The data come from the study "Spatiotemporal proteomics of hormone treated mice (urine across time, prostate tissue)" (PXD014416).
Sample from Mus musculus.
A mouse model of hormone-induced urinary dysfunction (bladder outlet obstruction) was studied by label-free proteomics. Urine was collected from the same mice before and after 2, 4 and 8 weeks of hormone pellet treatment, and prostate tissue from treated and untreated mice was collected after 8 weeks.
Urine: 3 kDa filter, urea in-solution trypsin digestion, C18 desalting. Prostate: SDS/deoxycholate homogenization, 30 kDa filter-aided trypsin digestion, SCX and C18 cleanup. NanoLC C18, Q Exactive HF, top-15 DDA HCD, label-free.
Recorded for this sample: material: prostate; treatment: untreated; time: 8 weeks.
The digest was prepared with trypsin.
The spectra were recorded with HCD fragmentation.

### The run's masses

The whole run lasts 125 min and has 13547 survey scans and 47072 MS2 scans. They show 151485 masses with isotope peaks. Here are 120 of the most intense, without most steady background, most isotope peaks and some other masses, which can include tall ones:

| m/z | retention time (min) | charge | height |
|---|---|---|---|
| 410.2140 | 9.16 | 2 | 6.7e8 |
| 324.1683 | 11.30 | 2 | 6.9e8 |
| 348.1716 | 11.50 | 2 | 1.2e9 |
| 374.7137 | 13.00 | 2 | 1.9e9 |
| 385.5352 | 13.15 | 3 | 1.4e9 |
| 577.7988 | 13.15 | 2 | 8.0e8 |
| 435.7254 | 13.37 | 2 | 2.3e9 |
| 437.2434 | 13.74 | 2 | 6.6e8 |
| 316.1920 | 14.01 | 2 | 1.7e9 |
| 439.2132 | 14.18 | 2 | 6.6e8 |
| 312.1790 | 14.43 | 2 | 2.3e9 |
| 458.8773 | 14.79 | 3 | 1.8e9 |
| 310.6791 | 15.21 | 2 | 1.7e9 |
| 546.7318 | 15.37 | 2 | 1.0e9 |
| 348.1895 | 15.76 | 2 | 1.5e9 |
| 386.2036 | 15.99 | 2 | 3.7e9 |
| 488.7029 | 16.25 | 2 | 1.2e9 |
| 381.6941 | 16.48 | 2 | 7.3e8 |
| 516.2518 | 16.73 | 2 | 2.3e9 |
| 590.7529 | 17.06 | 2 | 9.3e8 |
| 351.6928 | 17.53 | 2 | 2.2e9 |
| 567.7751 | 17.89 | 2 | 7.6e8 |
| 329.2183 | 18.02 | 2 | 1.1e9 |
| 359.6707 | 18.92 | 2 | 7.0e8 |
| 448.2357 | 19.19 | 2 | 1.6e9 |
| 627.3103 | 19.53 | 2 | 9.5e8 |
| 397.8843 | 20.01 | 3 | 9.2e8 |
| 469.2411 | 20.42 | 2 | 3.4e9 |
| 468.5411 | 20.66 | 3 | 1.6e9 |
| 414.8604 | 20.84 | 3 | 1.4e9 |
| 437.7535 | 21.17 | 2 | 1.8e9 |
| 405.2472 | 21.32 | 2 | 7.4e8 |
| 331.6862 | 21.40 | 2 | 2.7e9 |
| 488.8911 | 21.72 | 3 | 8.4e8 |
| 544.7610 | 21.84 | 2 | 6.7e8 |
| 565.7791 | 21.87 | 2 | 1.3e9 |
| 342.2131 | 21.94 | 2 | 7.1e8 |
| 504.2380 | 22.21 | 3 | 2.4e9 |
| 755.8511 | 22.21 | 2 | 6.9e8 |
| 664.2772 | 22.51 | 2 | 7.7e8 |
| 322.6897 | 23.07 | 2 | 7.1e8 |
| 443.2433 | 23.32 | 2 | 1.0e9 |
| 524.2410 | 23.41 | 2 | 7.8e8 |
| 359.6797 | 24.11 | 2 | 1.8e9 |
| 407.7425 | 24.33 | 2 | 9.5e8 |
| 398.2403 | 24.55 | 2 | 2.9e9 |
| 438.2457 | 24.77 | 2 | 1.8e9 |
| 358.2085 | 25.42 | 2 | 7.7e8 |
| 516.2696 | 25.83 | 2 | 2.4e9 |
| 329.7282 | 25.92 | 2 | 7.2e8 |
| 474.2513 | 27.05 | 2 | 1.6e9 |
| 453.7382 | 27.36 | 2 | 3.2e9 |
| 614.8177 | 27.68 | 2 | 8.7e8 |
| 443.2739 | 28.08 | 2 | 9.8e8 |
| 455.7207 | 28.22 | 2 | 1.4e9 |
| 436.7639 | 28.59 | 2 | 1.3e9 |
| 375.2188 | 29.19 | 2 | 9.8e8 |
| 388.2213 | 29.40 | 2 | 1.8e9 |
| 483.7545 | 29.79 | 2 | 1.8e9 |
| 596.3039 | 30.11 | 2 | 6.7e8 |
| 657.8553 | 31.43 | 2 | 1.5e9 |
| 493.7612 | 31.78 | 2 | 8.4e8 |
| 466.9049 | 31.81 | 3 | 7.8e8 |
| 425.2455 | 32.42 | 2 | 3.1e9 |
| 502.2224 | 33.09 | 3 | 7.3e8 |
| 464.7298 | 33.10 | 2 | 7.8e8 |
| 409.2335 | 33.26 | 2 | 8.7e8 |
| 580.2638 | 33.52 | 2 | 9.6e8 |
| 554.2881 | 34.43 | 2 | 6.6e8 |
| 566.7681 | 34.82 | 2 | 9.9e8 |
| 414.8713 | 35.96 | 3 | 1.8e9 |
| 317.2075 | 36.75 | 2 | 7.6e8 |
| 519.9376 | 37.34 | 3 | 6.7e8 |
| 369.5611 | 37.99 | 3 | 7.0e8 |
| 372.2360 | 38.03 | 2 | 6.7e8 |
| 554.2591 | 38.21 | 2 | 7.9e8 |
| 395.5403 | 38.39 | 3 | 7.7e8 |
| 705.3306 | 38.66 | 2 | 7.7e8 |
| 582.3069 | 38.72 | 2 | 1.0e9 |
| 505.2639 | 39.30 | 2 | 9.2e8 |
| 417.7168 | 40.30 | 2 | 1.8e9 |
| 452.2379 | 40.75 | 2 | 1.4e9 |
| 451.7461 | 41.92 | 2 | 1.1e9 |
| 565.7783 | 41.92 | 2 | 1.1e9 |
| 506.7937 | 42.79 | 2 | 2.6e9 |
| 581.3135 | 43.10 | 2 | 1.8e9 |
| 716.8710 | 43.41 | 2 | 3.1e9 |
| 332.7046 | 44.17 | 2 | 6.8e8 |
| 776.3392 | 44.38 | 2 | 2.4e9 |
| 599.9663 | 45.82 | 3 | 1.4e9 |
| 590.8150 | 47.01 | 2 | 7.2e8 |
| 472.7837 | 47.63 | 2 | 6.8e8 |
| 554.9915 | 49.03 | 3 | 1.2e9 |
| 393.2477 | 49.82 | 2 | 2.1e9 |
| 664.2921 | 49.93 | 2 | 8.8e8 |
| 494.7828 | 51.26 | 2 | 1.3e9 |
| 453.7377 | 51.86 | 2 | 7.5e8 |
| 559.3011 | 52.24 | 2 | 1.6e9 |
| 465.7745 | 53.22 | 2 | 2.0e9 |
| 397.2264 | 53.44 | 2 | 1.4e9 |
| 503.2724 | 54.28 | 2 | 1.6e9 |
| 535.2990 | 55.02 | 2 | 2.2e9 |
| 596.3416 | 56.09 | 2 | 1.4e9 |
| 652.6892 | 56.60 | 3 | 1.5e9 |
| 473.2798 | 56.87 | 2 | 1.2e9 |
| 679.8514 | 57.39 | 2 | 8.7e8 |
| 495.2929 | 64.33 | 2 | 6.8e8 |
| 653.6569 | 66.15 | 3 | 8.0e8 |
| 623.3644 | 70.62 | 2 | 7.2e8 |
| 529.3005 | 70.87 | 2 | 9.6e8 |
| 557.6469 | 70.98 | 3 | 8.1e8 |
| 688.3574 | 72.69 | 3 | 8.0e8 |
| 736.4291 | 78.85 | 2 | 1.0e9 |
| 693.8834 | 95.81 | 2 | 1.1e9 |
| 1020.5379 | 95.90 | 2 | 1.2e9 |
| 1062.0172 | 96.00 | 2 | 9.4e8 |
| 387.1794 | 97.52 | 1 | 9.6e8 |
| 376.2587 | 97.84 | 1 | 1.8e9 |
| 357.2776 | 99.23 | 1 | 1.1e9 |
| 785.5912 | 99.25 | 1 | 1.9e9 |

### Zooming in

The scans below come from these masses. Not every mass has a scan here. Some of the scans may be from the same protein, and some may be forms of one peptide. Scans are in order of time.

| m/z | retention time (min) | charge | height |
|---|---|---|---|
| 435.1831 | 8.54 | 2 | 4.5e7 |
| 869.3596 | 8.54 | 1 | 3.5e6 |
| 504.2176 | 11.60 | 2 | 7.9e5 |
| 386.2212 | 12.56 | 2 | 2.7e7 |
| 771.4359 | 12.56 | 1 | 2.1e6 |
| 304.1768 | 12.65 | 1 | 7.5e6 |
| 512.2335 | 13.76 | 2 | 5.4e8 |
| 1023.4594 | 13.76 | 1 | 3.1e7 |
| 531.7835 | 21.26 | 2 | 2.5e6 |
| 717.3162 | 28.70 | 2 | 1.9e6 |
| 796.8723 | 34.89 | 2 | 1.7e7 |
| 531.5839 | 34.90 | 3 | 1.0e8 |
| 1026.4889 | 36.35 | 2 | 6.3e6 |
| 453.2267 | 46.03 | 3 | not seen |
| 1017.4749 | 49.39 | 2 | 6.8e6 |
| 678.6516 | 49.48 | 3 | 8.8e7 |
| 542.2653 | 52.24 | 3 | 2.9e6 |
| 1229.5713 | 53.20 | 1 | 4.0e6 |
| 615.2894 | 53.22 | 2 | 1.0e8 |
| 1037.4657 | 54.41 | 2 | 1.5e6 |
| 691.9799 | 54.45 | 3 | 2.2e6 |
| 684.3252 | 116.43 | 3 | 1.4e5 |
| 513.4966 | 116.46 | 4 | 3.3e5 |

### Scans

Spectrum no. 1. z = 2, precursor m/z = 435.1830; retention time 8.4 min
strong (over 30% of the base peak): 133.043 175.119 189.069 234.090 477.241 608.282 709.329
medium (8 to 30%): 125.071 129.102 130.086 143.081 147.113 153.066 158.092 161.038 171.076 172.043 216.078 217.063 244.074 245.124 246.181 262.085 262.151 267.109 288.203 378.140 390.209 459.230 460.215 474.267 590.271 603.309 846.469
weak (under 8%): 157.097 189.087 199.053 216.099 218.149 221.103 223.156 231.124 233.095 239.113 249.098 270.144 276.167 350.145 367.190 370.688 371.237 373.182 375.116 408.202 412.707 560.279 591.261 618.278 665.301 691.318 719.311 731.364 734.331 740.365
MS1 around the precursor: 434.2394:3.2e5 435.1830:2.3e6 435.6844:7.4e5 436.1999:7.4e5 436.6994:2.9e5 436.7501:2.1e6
Matches:
#1 C(+57.02)TMSQSR	99%
From: Prostate and testis expressed protein 4 (Pate4, Q09098)
Ions assigned:
y1 175.119
y2 262.151
y3 390.209
y4 477.241
y5 608.282
y6 709.329
b2 262.085
y1-NH3 158.092
y2-NH3 245.124
y3-NH3 373.182
y4-H2O 459.230
y4-NH3 460.215
y5-H2O 590.271
y5-NH3 591.261
y6-H2O 691.318
b2-H2O 244.074
b3-H2O 375.116
a1 133.043
a2 234.090
int. SQ 216.099
int. TM 233.095

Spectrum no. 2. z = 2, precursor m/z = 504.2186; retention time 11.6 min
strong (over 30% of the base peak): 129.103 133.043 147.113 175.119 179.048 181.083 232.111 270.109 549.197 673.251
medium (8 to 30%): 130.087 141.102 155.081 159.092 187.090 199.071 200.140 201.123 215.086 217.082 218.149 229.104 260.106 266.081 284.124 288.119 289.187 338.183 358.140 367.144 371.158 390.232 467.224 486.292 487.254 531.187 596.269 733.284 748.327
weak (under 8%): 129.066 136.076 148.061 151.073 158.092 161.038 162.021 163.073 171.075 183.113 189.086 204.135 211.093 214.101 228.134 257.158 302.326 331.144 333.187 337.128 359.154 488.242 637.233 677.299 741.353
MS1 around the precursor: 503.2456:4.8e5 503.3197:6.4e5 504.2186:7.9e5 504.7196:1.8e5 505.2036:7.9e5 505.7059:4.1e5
Matches:
#1 C(+57.02)VAKPGESC(+57.02)	98%
From: Prostate and testis expressed protein 4 (Pate4, Q09098)
Ions assigned:
y1 179.048
y2 266.081
y5 549.197
y7 748.327
b2 260.106
b3 331.144
y1-H2O 161.038
y5-H2O 531.187
a1 133.043
a2 232.111
int. PGE 284.124
int. PGES 371.158

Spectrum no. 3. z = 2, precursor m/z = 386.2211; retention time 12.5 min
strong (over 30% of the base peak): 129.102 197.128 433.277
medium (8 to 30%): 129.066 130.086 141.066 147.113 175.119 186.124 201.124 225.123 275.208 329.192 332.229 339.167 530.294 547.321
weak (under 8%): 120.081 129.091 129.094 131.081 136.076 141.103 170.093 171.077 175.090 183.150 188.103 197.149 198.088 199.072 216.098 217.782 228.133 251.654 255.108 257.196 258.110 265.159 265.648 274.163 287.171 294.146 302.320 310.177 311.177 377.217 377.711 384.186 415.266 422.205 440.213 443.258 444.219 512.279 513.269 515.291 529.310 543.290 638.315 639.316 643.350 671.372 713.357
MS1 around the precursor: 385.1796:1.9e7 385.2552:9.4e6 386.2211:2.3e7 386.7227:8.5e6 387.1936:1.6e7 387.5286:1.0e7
Matches:
#1 (-17.03)-QLNTGKK	99%
From: Prostate and testis expressed protein 4 (Pate4, Q09098)
Ions assigned:
y1 147.113
y2 275.208
y3 332.229
y4 433.277
y5 547.321
y5^2+ 274.163
b2 225.123
b3 339.167
b4 440.213
y1-H2O 129.102
y1-NH3 130.086
y2-H2O 257.196
y4-H2O 415.266
y5-H2O 529.310
y5-NH3 530.294
y5-H2O^2+ 265.159
y5-NH3^2+ 265.648
b4-H2O 422.205
a2 197.128
precursor-H2O^2+ 377.217
precursor-NH3^2+ 377.711
int. GK 186.124
int. NT-CO 188.103
int. NT-H2O 198.088
int. NT 216.098
int. LN 228.133
int. TGK 287.171

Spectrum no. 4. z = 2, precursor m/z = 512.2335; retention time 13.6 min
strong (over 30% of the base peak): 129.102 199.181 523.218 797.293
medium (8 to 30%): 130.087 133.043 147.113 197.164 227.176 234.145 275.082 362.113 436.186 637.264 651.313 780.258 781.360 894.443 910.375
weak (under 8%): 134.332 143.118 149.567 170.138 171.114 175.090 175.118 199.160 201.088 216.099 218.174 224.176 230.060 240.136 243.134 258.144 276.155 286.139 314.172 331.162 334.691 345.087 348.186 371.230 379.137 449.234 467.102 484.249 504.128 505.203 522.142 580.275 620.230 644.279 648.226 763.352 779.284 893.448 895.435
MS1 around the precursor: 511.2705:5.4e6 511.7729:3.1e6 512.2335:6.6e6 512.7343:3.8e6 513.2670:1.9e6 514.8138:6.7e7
Matches:
#1 LIC(+57.02)NSC(+57.02)EK	99%
From: Prostate and testis expressed protein 4 (Pate4, Q09098)
Ions assigned:
y1 147.113
y2 276.155
y3 436.186
y4 523.218
y5 637.264
y6 797.293
y7 910.375
b2 227.176
y1-H2O 129.102
y1-NH3 130.087
y2-H2O 258.144
y4-H2O 505.203
y5-NH3 620.230
y6-H2O 779.284
y6-NH3 780.258
a2 199.181
int. C(+57.02)N 275.082
int. C(+57.02)NS 362.113
int. C(+57.02)NSC(+57.02) 522.142
immonium C(cam) 133.043

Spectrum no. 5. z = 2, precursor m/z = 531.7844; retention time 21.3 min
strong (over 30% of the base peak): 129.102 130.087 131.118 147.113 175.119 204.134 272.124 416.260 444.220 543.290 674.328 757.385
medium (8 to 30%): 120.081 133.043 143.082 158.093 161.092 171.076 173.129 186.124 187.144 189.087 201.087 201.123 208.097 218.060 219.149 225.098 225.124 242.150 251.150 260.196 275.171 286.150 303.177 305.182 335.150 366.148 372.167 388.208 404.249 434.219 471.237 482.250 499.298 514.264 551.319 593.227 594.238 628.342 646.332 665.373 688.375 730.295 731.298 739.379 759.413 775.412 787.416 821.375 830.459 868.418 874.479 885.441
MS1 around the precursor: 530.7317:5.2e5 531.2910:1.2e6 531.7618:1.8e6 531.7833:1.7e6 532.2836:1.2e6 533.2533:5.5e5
Matches:
#1 STVSHFVGTK	98%
From: Prostate and testis expressed protein 4 (Pate4, Q09098)
Ions assigned:
y1 147.113
y3 305.182
y4 404.249
y5 551.319
y6 688.375
y7 775.412
y7^2+ 388.208
y8 874.479
b2 189.087
y1-H2O 129.102
y1-NH3 130.087
b2-H2O 171.076
a2 161.092
int. SHF 372.167
int. VSHF 471.237
immonium F 120.081

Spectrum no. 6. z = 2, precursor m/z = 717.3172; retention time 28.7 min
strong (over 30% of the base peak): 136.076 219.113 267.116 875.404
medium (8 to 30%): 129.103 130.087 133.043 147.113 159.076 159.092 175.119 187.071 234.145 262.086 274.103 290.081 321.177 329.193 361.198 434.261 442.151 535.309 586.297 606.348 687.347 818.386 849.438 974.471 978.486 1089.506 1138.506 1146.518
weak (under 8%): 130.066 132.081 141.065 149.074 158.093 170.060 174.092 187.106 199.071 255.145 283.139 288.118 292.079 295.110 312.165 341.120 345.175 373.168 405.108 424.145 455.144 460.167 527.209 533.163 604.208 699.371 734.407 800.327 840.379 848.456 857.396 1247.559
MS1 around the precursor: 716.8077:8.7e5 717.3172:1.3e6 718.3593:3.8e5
Matches:
#1 GETGDVGMTGAEGPR	99%
From: Adiponectin (Adipoq, Q60994)
Ions assigned:
y1 175.119
y3 329.193
y6 586.297
y7 687.347
y8 818.386
y9 875.404
y10 974.471
y11 1089.506
y12 1146.518
y13 1247.559
b2 187.071
b3 288.118
b5 460.167
y1-NH3 158.093
y2-NH3 255.145
y3-NH3 312.165
y9-H2O 857.396
b5-H2O 442.151
a2 159.076
int. TGD 274.103

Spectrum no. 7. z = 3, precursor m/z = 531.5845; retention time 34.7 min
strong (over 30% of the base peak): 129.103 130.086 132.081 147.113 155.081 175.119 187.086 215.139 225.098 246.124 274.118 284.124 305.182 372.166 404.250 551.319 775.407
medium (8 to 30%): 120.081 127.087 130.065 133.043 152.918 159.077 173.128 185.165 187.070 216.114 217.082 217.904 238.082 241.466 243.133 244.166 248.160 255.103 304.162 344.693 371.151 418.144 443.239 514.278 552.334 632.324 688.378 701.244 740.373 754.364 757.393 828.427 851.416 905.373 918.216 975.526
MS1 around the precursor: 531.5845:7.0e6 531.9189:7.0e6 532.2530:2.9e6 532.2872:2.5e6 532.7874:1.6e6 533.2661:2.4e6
Against scan 5, this peptide measures about 530.18 Da heavier. The peaks in common include that scan's y1, y3, y4, y5, y6 and y7.
Matches:
#1 PGESC(+57.02)STVSHFVGTK	99%
From: Prostate and testis expressed protein 4 (Pate4, Q09098)
Ions assigned:
y1 147.113
y2 248.160
y3 305.182
y4 404.250
y5 551.319
y6 688.378
y6^2+ 344.693
y7 775.407
y9 975.526
b2 155.081
b3 284.124
b9 905.373
y1-H2O 129.103
y1-NH3 130.086
y7-H2O 757.393
a2 127.087
int. GT 159.077
int. GE 187.070
int. ES 217.082
int. SH 225.098
int. SHF 372.166
immonium F 120.081
immonium C(cam) 133.043

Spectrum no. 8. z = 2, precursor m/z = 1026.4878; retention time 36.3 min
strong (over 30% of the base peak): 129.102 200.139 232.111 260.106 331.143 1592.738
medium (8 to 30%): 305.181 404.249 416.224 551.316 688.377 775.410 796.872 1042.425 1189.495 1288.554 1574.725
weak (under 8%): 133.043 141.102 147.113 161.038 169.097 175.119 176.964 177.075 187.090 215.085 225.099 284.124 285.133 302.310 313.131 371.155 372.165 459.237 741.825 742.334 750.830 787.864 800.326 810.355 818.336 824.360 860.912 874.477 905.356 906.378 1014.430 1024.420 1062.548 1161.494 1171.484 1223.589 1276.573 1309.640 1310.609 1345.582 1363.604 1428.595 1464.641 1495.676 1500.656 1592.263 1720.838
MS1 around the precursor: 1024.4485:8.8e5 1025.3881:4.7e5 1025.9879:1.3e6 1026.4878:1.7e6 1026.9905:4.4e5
Matches:
#1 C(+57.02)VAKPGESC(+57.02)STVSHFVGTK with an M+1 precursor	99%
From: Prostate and testis expressed protein 4 (Pate4, Q09098)
Ions assigned:
y1 147.113
y3 305.181
y4 404.249
y5 551.316
y6 688.377
y7 775.410
y8 874.477
y10 1062.548
y14 1495.676
y15 1592.738
y15^2+ 796.872
y16 1720.838
y16^2+ 860.912
b2 260.106
b3 331.143
b4 459.237
b12 1276.573
b13 1363.604
b14 1500.656
b14^2+ 750.830
b15^2+ 824.360
y1-H2O 129.102
y15-H2O 1574.725
y15-H2O^2+ 787.864
b3-H2O 313.131
b13-H2O 1345.582
b14-H2O^2+ 741.825
a1 133.043
a2 232.111
int. AK 200.139
int. SH 225.099
int. PGE 284.124
int. HF 285.133
int. PGES 371.155
int. SHF 372.165

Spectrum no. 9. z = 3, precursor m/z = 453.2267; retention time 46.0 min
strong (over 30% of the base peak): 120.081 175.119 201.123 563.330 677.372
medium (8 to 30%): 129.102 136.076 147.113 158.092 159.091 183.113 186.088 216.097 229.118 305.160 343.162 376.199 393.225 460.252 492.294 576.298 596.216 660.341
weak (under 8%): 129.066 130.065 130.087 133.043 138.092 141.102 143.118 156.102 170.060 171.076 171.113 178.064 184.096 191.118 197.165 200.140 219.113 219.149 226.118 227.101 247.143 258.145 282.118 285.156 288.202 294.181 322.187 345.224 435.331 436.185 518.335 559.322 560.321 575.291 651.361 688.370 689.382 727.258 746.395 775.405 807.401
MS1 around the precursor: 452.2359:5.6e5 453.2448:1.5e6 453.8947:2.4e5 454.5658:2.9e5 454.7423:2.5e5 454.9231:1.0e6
Matches:
#1 KLIYIMC(+57.02)C(+57.02)EK	90%
From: Prostate and testis expressed protein 4 (Pate4, Q09098)
Ions assigned:
y1 147.113
y3 436.185
y4 596.216
y5 727.258
b4 518.335
y1-H2O 129.102
y1-NH3 130.087
y2-H2O 258.145
immonium C(cam) 133.043
immonium Y 136.076

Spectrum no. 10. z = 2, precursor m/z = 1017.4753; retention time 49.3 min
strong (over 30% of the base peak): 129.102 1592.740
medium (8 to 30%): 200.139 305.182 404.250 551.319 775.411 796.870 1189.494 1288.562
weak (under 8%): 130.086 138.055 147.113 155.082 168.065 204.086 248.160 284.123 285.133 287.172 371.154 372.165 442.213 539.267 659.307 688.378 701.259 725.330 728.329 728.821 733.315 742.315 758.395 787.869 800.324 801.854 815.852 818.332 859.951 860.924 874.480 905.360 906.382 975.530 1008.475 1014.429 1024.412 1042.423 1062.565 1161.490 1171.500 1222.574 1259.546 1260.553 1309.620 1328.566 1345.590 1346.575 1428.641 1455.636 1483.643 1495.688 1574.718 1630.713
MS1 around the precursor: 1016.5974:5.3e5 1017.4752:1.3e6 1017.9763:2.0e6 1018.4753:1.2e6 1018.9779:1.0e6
Relative to scan 7, this peptide measures about 441.20 Da heavier. Recurring here: that scan's y1, y2, y3, y4, y5, y6, y7 and y9. Moved by the same mass: that scan's b3 to 725.330 (b7 here), b9 to 1346.575 (b13 here).
Matches:
#1 C(+39.99)VAKPGESC(+57.02)STVSHFVGTK	70%
From: Prostate and testis expressed protein 4 (Pate4, Q09098), if the peptide is right
Ions assigned:
y1 147.113
y2 248.160
y3 305.182
y4 404.250
y5 551.319
y6 688.378
y7 775.411
y8 874.480
y9 975.530
y10 1062.565
y11 1222.574
y12 1309.620
y14 1495.688
y15 1592.740
y15^2+ 796.870
y16^2+ 860.924
b4 442.213
b5 539.267
b7 725.330
b12 1259.546
b13 1346.575
b14 1483.643
b14^2+ 742.315
b15 1630.713
b15^2+ 815.852
y1-H2O 129.102
y1-NH3 130.086
y3-H2O 287.172
y7-NH3 758.395
y15-H2O 1574.718
y15-H2O^2+ 787.869
b13-H2O 1328.566
b14-H2O^2+ 733.315
a14 1455.636
precursor-H2O^2+ 1008.475
int. PG 155.082
int. AK 200.139
int. PGE 284.123
int. HF 285.133
int. PGES 371.154
int. SHF 372.165
b12 isotope 1260.553

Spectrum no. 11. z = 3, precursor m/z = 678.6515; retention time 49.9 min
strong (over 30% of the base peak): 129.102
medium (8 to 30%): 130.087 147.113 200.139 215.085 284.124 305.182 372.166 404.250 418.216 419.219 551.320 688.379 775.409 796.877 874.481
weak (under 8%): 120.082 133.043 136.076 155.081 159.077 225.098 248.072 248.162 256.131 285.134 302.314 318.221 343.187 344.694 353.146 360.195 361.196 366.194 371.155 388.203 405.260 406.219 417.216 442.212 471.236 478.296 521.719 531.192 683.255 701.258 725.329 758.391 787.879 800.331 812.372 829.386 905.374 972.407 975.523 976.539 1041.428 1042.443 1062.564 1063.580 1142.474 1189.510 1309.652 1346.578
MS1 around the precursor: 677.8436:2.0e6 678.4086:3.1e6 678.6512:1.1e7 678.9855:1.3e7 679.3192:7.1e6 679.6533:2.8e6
Against scan 7, this peptide measures about 441.20 Da heavier. Recurring here: that scan's y2, y3, y4, y5, y6, y6^2+, y7 and y9. Moved by the same mass: scan 7's b3 to 725.329 (b7 here), b9 to 1346.578 (b13 here).
Matches:
#1 C(+39.99)VAKPGESC(+57.02)STVSHFVGTK	70%
From: Prostate and testis expressed protein 4 (Pate4, Q09098), if the peptide is right
Ions assigned:
y1 147.113
y2 248.162
y3 305.182
y4 404.250
y5 551.320
y6 688.379
y6^2+ 344.694
y7 775.409
y7^2+ 388.203
y8 874.481
y9 975.523
y10 1062.564
y15^2+ 796.877
b4 442.212
b7 725.329
b8 812.372
b9 972.407
b13 1346.578
y1-H2O 129.102
y1-NH3 130.087
y7-NH3 758.391
y15-H2O^2+ 787.879
b10-H2O 1041.428
b11-H2O 1142.474
a2 215.085
int. PGE 284.124
int. PGES 371.155
int. SHF 372.166
int. VSHF 471.236
int. PGESC(+57.02) 531.192
immonium F 120.082
immonium C(cam) 133.043

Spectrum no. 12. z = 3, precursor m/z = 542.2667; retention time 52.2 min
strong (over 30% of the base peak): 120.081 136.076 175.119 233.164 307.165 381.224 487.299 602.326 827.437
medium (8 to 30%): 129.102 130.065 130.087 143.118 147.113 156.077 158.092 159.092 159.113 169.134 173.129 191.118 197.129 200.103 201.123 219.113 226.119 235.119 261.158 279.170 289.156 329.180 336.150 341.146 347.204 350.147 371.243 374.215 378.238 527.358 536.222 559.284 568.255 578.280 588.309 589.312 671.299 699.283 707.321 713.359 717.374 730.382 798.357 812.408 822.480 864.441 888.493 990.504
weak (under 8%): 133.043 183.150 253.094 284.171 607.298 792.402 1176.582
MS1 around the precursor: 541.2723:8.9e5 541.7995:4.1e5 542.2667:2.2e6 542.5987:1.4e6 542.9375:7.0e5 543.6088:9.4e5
Matches:
#1 VPDHWYPQDLQAR	99%
From: Glutathione S-transferase theta-1 (Gstt1, Q64471)
Ions assigned:
y1 175.119
y3 374.215
y4 487.299
y5 602.326
y6 730.382
y7 827.437
y8 990.504
y9 1176.582
b2 197.129
b6 798.357
y1-NH3 158.092
y6-NH3 713.359
a2 169.134
int. PQD 341.146
int. PDH 350.147
int. PDHW 536.222
immonium Y 136.076
immonium W 159.092

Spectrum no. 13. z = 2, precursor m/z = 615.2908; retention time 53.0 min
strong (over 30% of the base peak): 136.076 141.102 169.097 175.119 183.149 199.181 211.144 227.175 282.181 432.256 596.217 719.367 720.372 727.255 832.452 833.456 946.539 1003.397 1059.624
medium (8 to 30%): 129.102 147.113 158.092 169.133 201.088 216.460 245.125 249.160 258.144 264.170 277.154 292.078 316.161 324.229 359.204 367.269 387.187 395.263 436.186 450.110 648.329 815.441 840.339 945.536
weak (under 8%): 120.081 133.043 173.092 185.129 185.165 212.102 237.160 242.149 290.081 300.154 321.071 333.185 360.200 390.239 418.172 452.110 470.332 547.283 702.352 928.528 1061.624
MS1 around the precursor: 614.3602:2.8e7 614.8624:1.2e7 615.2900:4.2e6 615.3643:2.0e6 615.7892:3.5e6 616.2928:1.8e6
Against scan 9, the neutral mass is about 128.09 Da lighter. Shared peaks include that scan's y1, y3, y4 and y5. Moved by the same mass: scan 9's b4 to 390.239 (b3 here).
Matches:
#1 LIYIMC(+57.02)C(+57.02)EK	99%
From: Prostate and testis expressed protein 4 (Pate4, Q09098)
Ions assigned:
y1 147.113
y3 436.186
y4 596.217
y5 727.255
y6 840.339
y7 1003.397
b2 227.175
b3 390.239
y1-H2O 129.102
y2-H2O 258.144
y3-H2O 418.172
a2 199.181
int. C(+57.02)C(+57.02)E 450.110
int. MC(+57.02)C(+57.02) 452.110
immonium C(cam) 133.043
immonium Y 136.076
Probably co-isolated: APILIATDVASR, charge 2, m/z 613.86; its peaks: b2 169.097, y1 175.119, b3 282.181, y3 333.185, b4 395.263, y4 432.256, y5 547.283, y6 648.329, y7 719.367, y8 832.452, y9 945.536

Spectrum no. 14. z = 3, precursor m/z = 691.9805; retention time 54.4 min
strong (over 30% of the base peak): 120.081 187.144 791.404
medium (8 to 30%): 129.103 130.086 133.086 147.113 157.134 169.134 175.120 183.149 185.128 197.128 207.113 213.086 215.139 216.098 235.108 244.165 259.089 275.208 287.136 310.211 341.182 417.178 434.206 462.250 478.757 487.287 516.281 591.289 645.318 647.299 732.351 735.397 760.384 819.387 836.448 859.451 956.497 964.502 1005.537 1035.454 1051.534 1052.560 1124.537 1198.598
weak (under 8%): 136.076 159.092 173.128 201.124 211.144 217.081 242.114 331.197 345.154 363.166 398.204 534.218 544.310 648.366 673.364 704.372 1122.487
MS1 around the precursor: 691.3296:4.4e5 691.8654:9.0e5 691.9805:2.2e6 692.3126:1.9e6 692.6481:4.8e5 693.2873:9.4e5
Matches:
#1 FSQAIEEFSSESSEANSPK	99%
From: Seminal vesicle secretory protein 6 (Svs6, Q64356)
Ions assigned:
y1 147.113
y2 244.165
y3 331.197
y5 516.281
y6 645.318
y7 732.351
y8 819.387
y10 1035.454
y11 1122.487
b2 235.108
b3 363.166
b4 434.206
y1-H2O 129.103
y1-NH3 130.086
b3-H2O 345.154
b4-NH3 417.178
a2 207.113
int. SQA 287.136
immonium F 120.081

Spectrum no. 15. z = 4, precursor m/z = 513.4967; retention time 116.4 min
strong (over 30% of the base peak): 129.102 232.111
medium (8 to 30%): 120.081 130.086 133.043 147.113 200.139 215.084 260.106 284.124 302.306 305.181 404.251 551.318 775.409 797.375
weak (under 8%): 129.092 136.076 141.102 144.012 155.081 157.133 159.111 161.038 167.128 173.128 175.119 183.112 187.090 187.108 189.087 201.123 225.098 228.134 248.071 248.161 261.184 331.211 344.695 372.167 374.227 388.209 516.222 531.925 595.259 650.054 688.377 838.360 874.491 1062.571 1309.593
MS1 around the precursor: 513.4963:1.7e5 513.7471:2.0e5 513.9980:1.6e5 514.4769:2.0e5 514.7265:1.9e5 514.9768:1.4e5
Compared with scan 7, this peptide measures about 458.23 Da heavier. Recurring here: scan 7's y1, y2, y3, y4, y5, y6, y6^2+ and y7.
Matches:
#1 C(+57.02)VAKPGESC(+57.02)STVSHFVGTK	99%
From: Prostate and testis expressed protein 4 (Pate4, Q09098)
Ions assigned:
y1 147.113
y2 248.161
y3 305.181
y4 404.251
y5 551.318
y6 688.377
y6^2+ 344.695
y7 775.409
y7^2+ 388.209
y10 1062.571
b2 260.106
y1-H2O 129.102
y1-NH3 130.086
a1 133.043
a2 232.111
int. PG 155.081
int. VS-CO 159.111
int. TV-CO 173.128
int. TV-H2O 183.112
int. VS 187.108
int. ST 189.087
int. AK 200.139
int. TV 201.123
int. SH 225.098
int. SC(+57.02) 248.071
int. PGE 284.124
int. SHF 372.167
immonium F 120.081

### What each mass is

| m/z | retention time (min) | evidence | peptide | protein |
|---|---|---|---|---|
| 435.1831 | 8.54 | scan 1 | C(+57.02)TMSQSR | Pate4 |
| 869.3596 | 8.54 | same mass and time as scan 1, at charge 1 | C(+57.02)TMSQSR | Pate4 |
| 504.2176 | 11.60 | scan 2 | C(+57.02)VAKPGESC(+57.02) | Pate4 |
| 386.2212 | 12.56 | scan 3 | (-17.03)-QLNTGKK | Pate4 |
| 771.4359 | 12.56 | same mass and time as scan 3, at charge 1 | (-17.03)-QLNTGKK | Pate4 |
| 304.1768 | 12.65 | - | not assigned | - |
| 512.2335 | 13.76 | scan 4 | LIC(+57.02)NSC(+57.02)EK | Pate4 |
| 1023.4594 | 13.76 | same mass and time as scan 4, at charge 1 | LIC(+57.02)NSC(+57.02)EK | Pate4 |
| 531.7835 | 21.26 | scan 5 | STVSHFVGTK | Pate4 |
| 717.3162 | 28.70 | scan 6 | GETGDVGMTGAEGPR | Adipoq |
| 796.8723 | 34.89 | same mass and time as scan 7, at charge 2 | PGESC(+57.02)STVSHFVGTK | Pate4 |
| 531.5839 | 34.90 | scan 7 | PGESC(+57.02)STVSHFVGTK | Pate4 |
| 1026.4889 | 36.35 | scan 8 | C(+57.02)VAKPGESC(+57.02)STVSHFVGTK with an M+1 precursor | Pate4 |
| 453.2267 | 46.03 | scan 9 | KLIYIMC(+57.02)C(+57.02)EK | Pate4 |
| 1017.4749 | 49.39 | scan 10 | C(+39.99)VAKPGESC(+57.02)STVSHFVGTK (uncertain) | Pate4, if the peptide is right |
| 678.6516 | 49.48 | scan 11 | C(+39.99)VAKPGESC(+57.02)STVSHFVGTK (uncertain) | Pate4, if the peptide is right |
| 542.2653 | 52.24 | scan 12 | VPDHWYPQDLQAR | Gstt1 |
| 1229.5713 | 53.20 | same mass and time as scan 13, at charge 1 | LIYIMC(+57.02)C(+57.02)EK | Pate4 |
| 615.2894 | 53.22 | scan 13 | LIYIMC(+57.02)C(+57.02)EK | Pate4 |
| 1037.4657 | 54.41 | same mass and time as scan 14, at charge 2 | FSQAIEEFSSESSEANSPK | Svs6 |
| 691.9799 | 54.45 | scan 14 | FSQAIEEFSSESSEANSPK | Svs6 |
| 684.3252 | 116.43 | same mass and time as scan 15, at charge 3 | C(+57.02)VAKPGESC(+57.02)STVSHFVGTK | Pate4 |
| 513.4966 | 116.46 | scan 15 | C(+57.02)VAKPGESC(+57.02)STVSHFVGTK | Pate4 |

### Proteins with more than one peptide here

- Scans 1, 2, 3, 4, 5, 7, 8, 9, 13 and 15: 9 peptides of Prostate and testis expressed protein 4 (Pate4, Q09098). These scans cover residues 24-31, 37-62 and 78-93 of its 99 residues. Scans 10 and 11 may belong here too.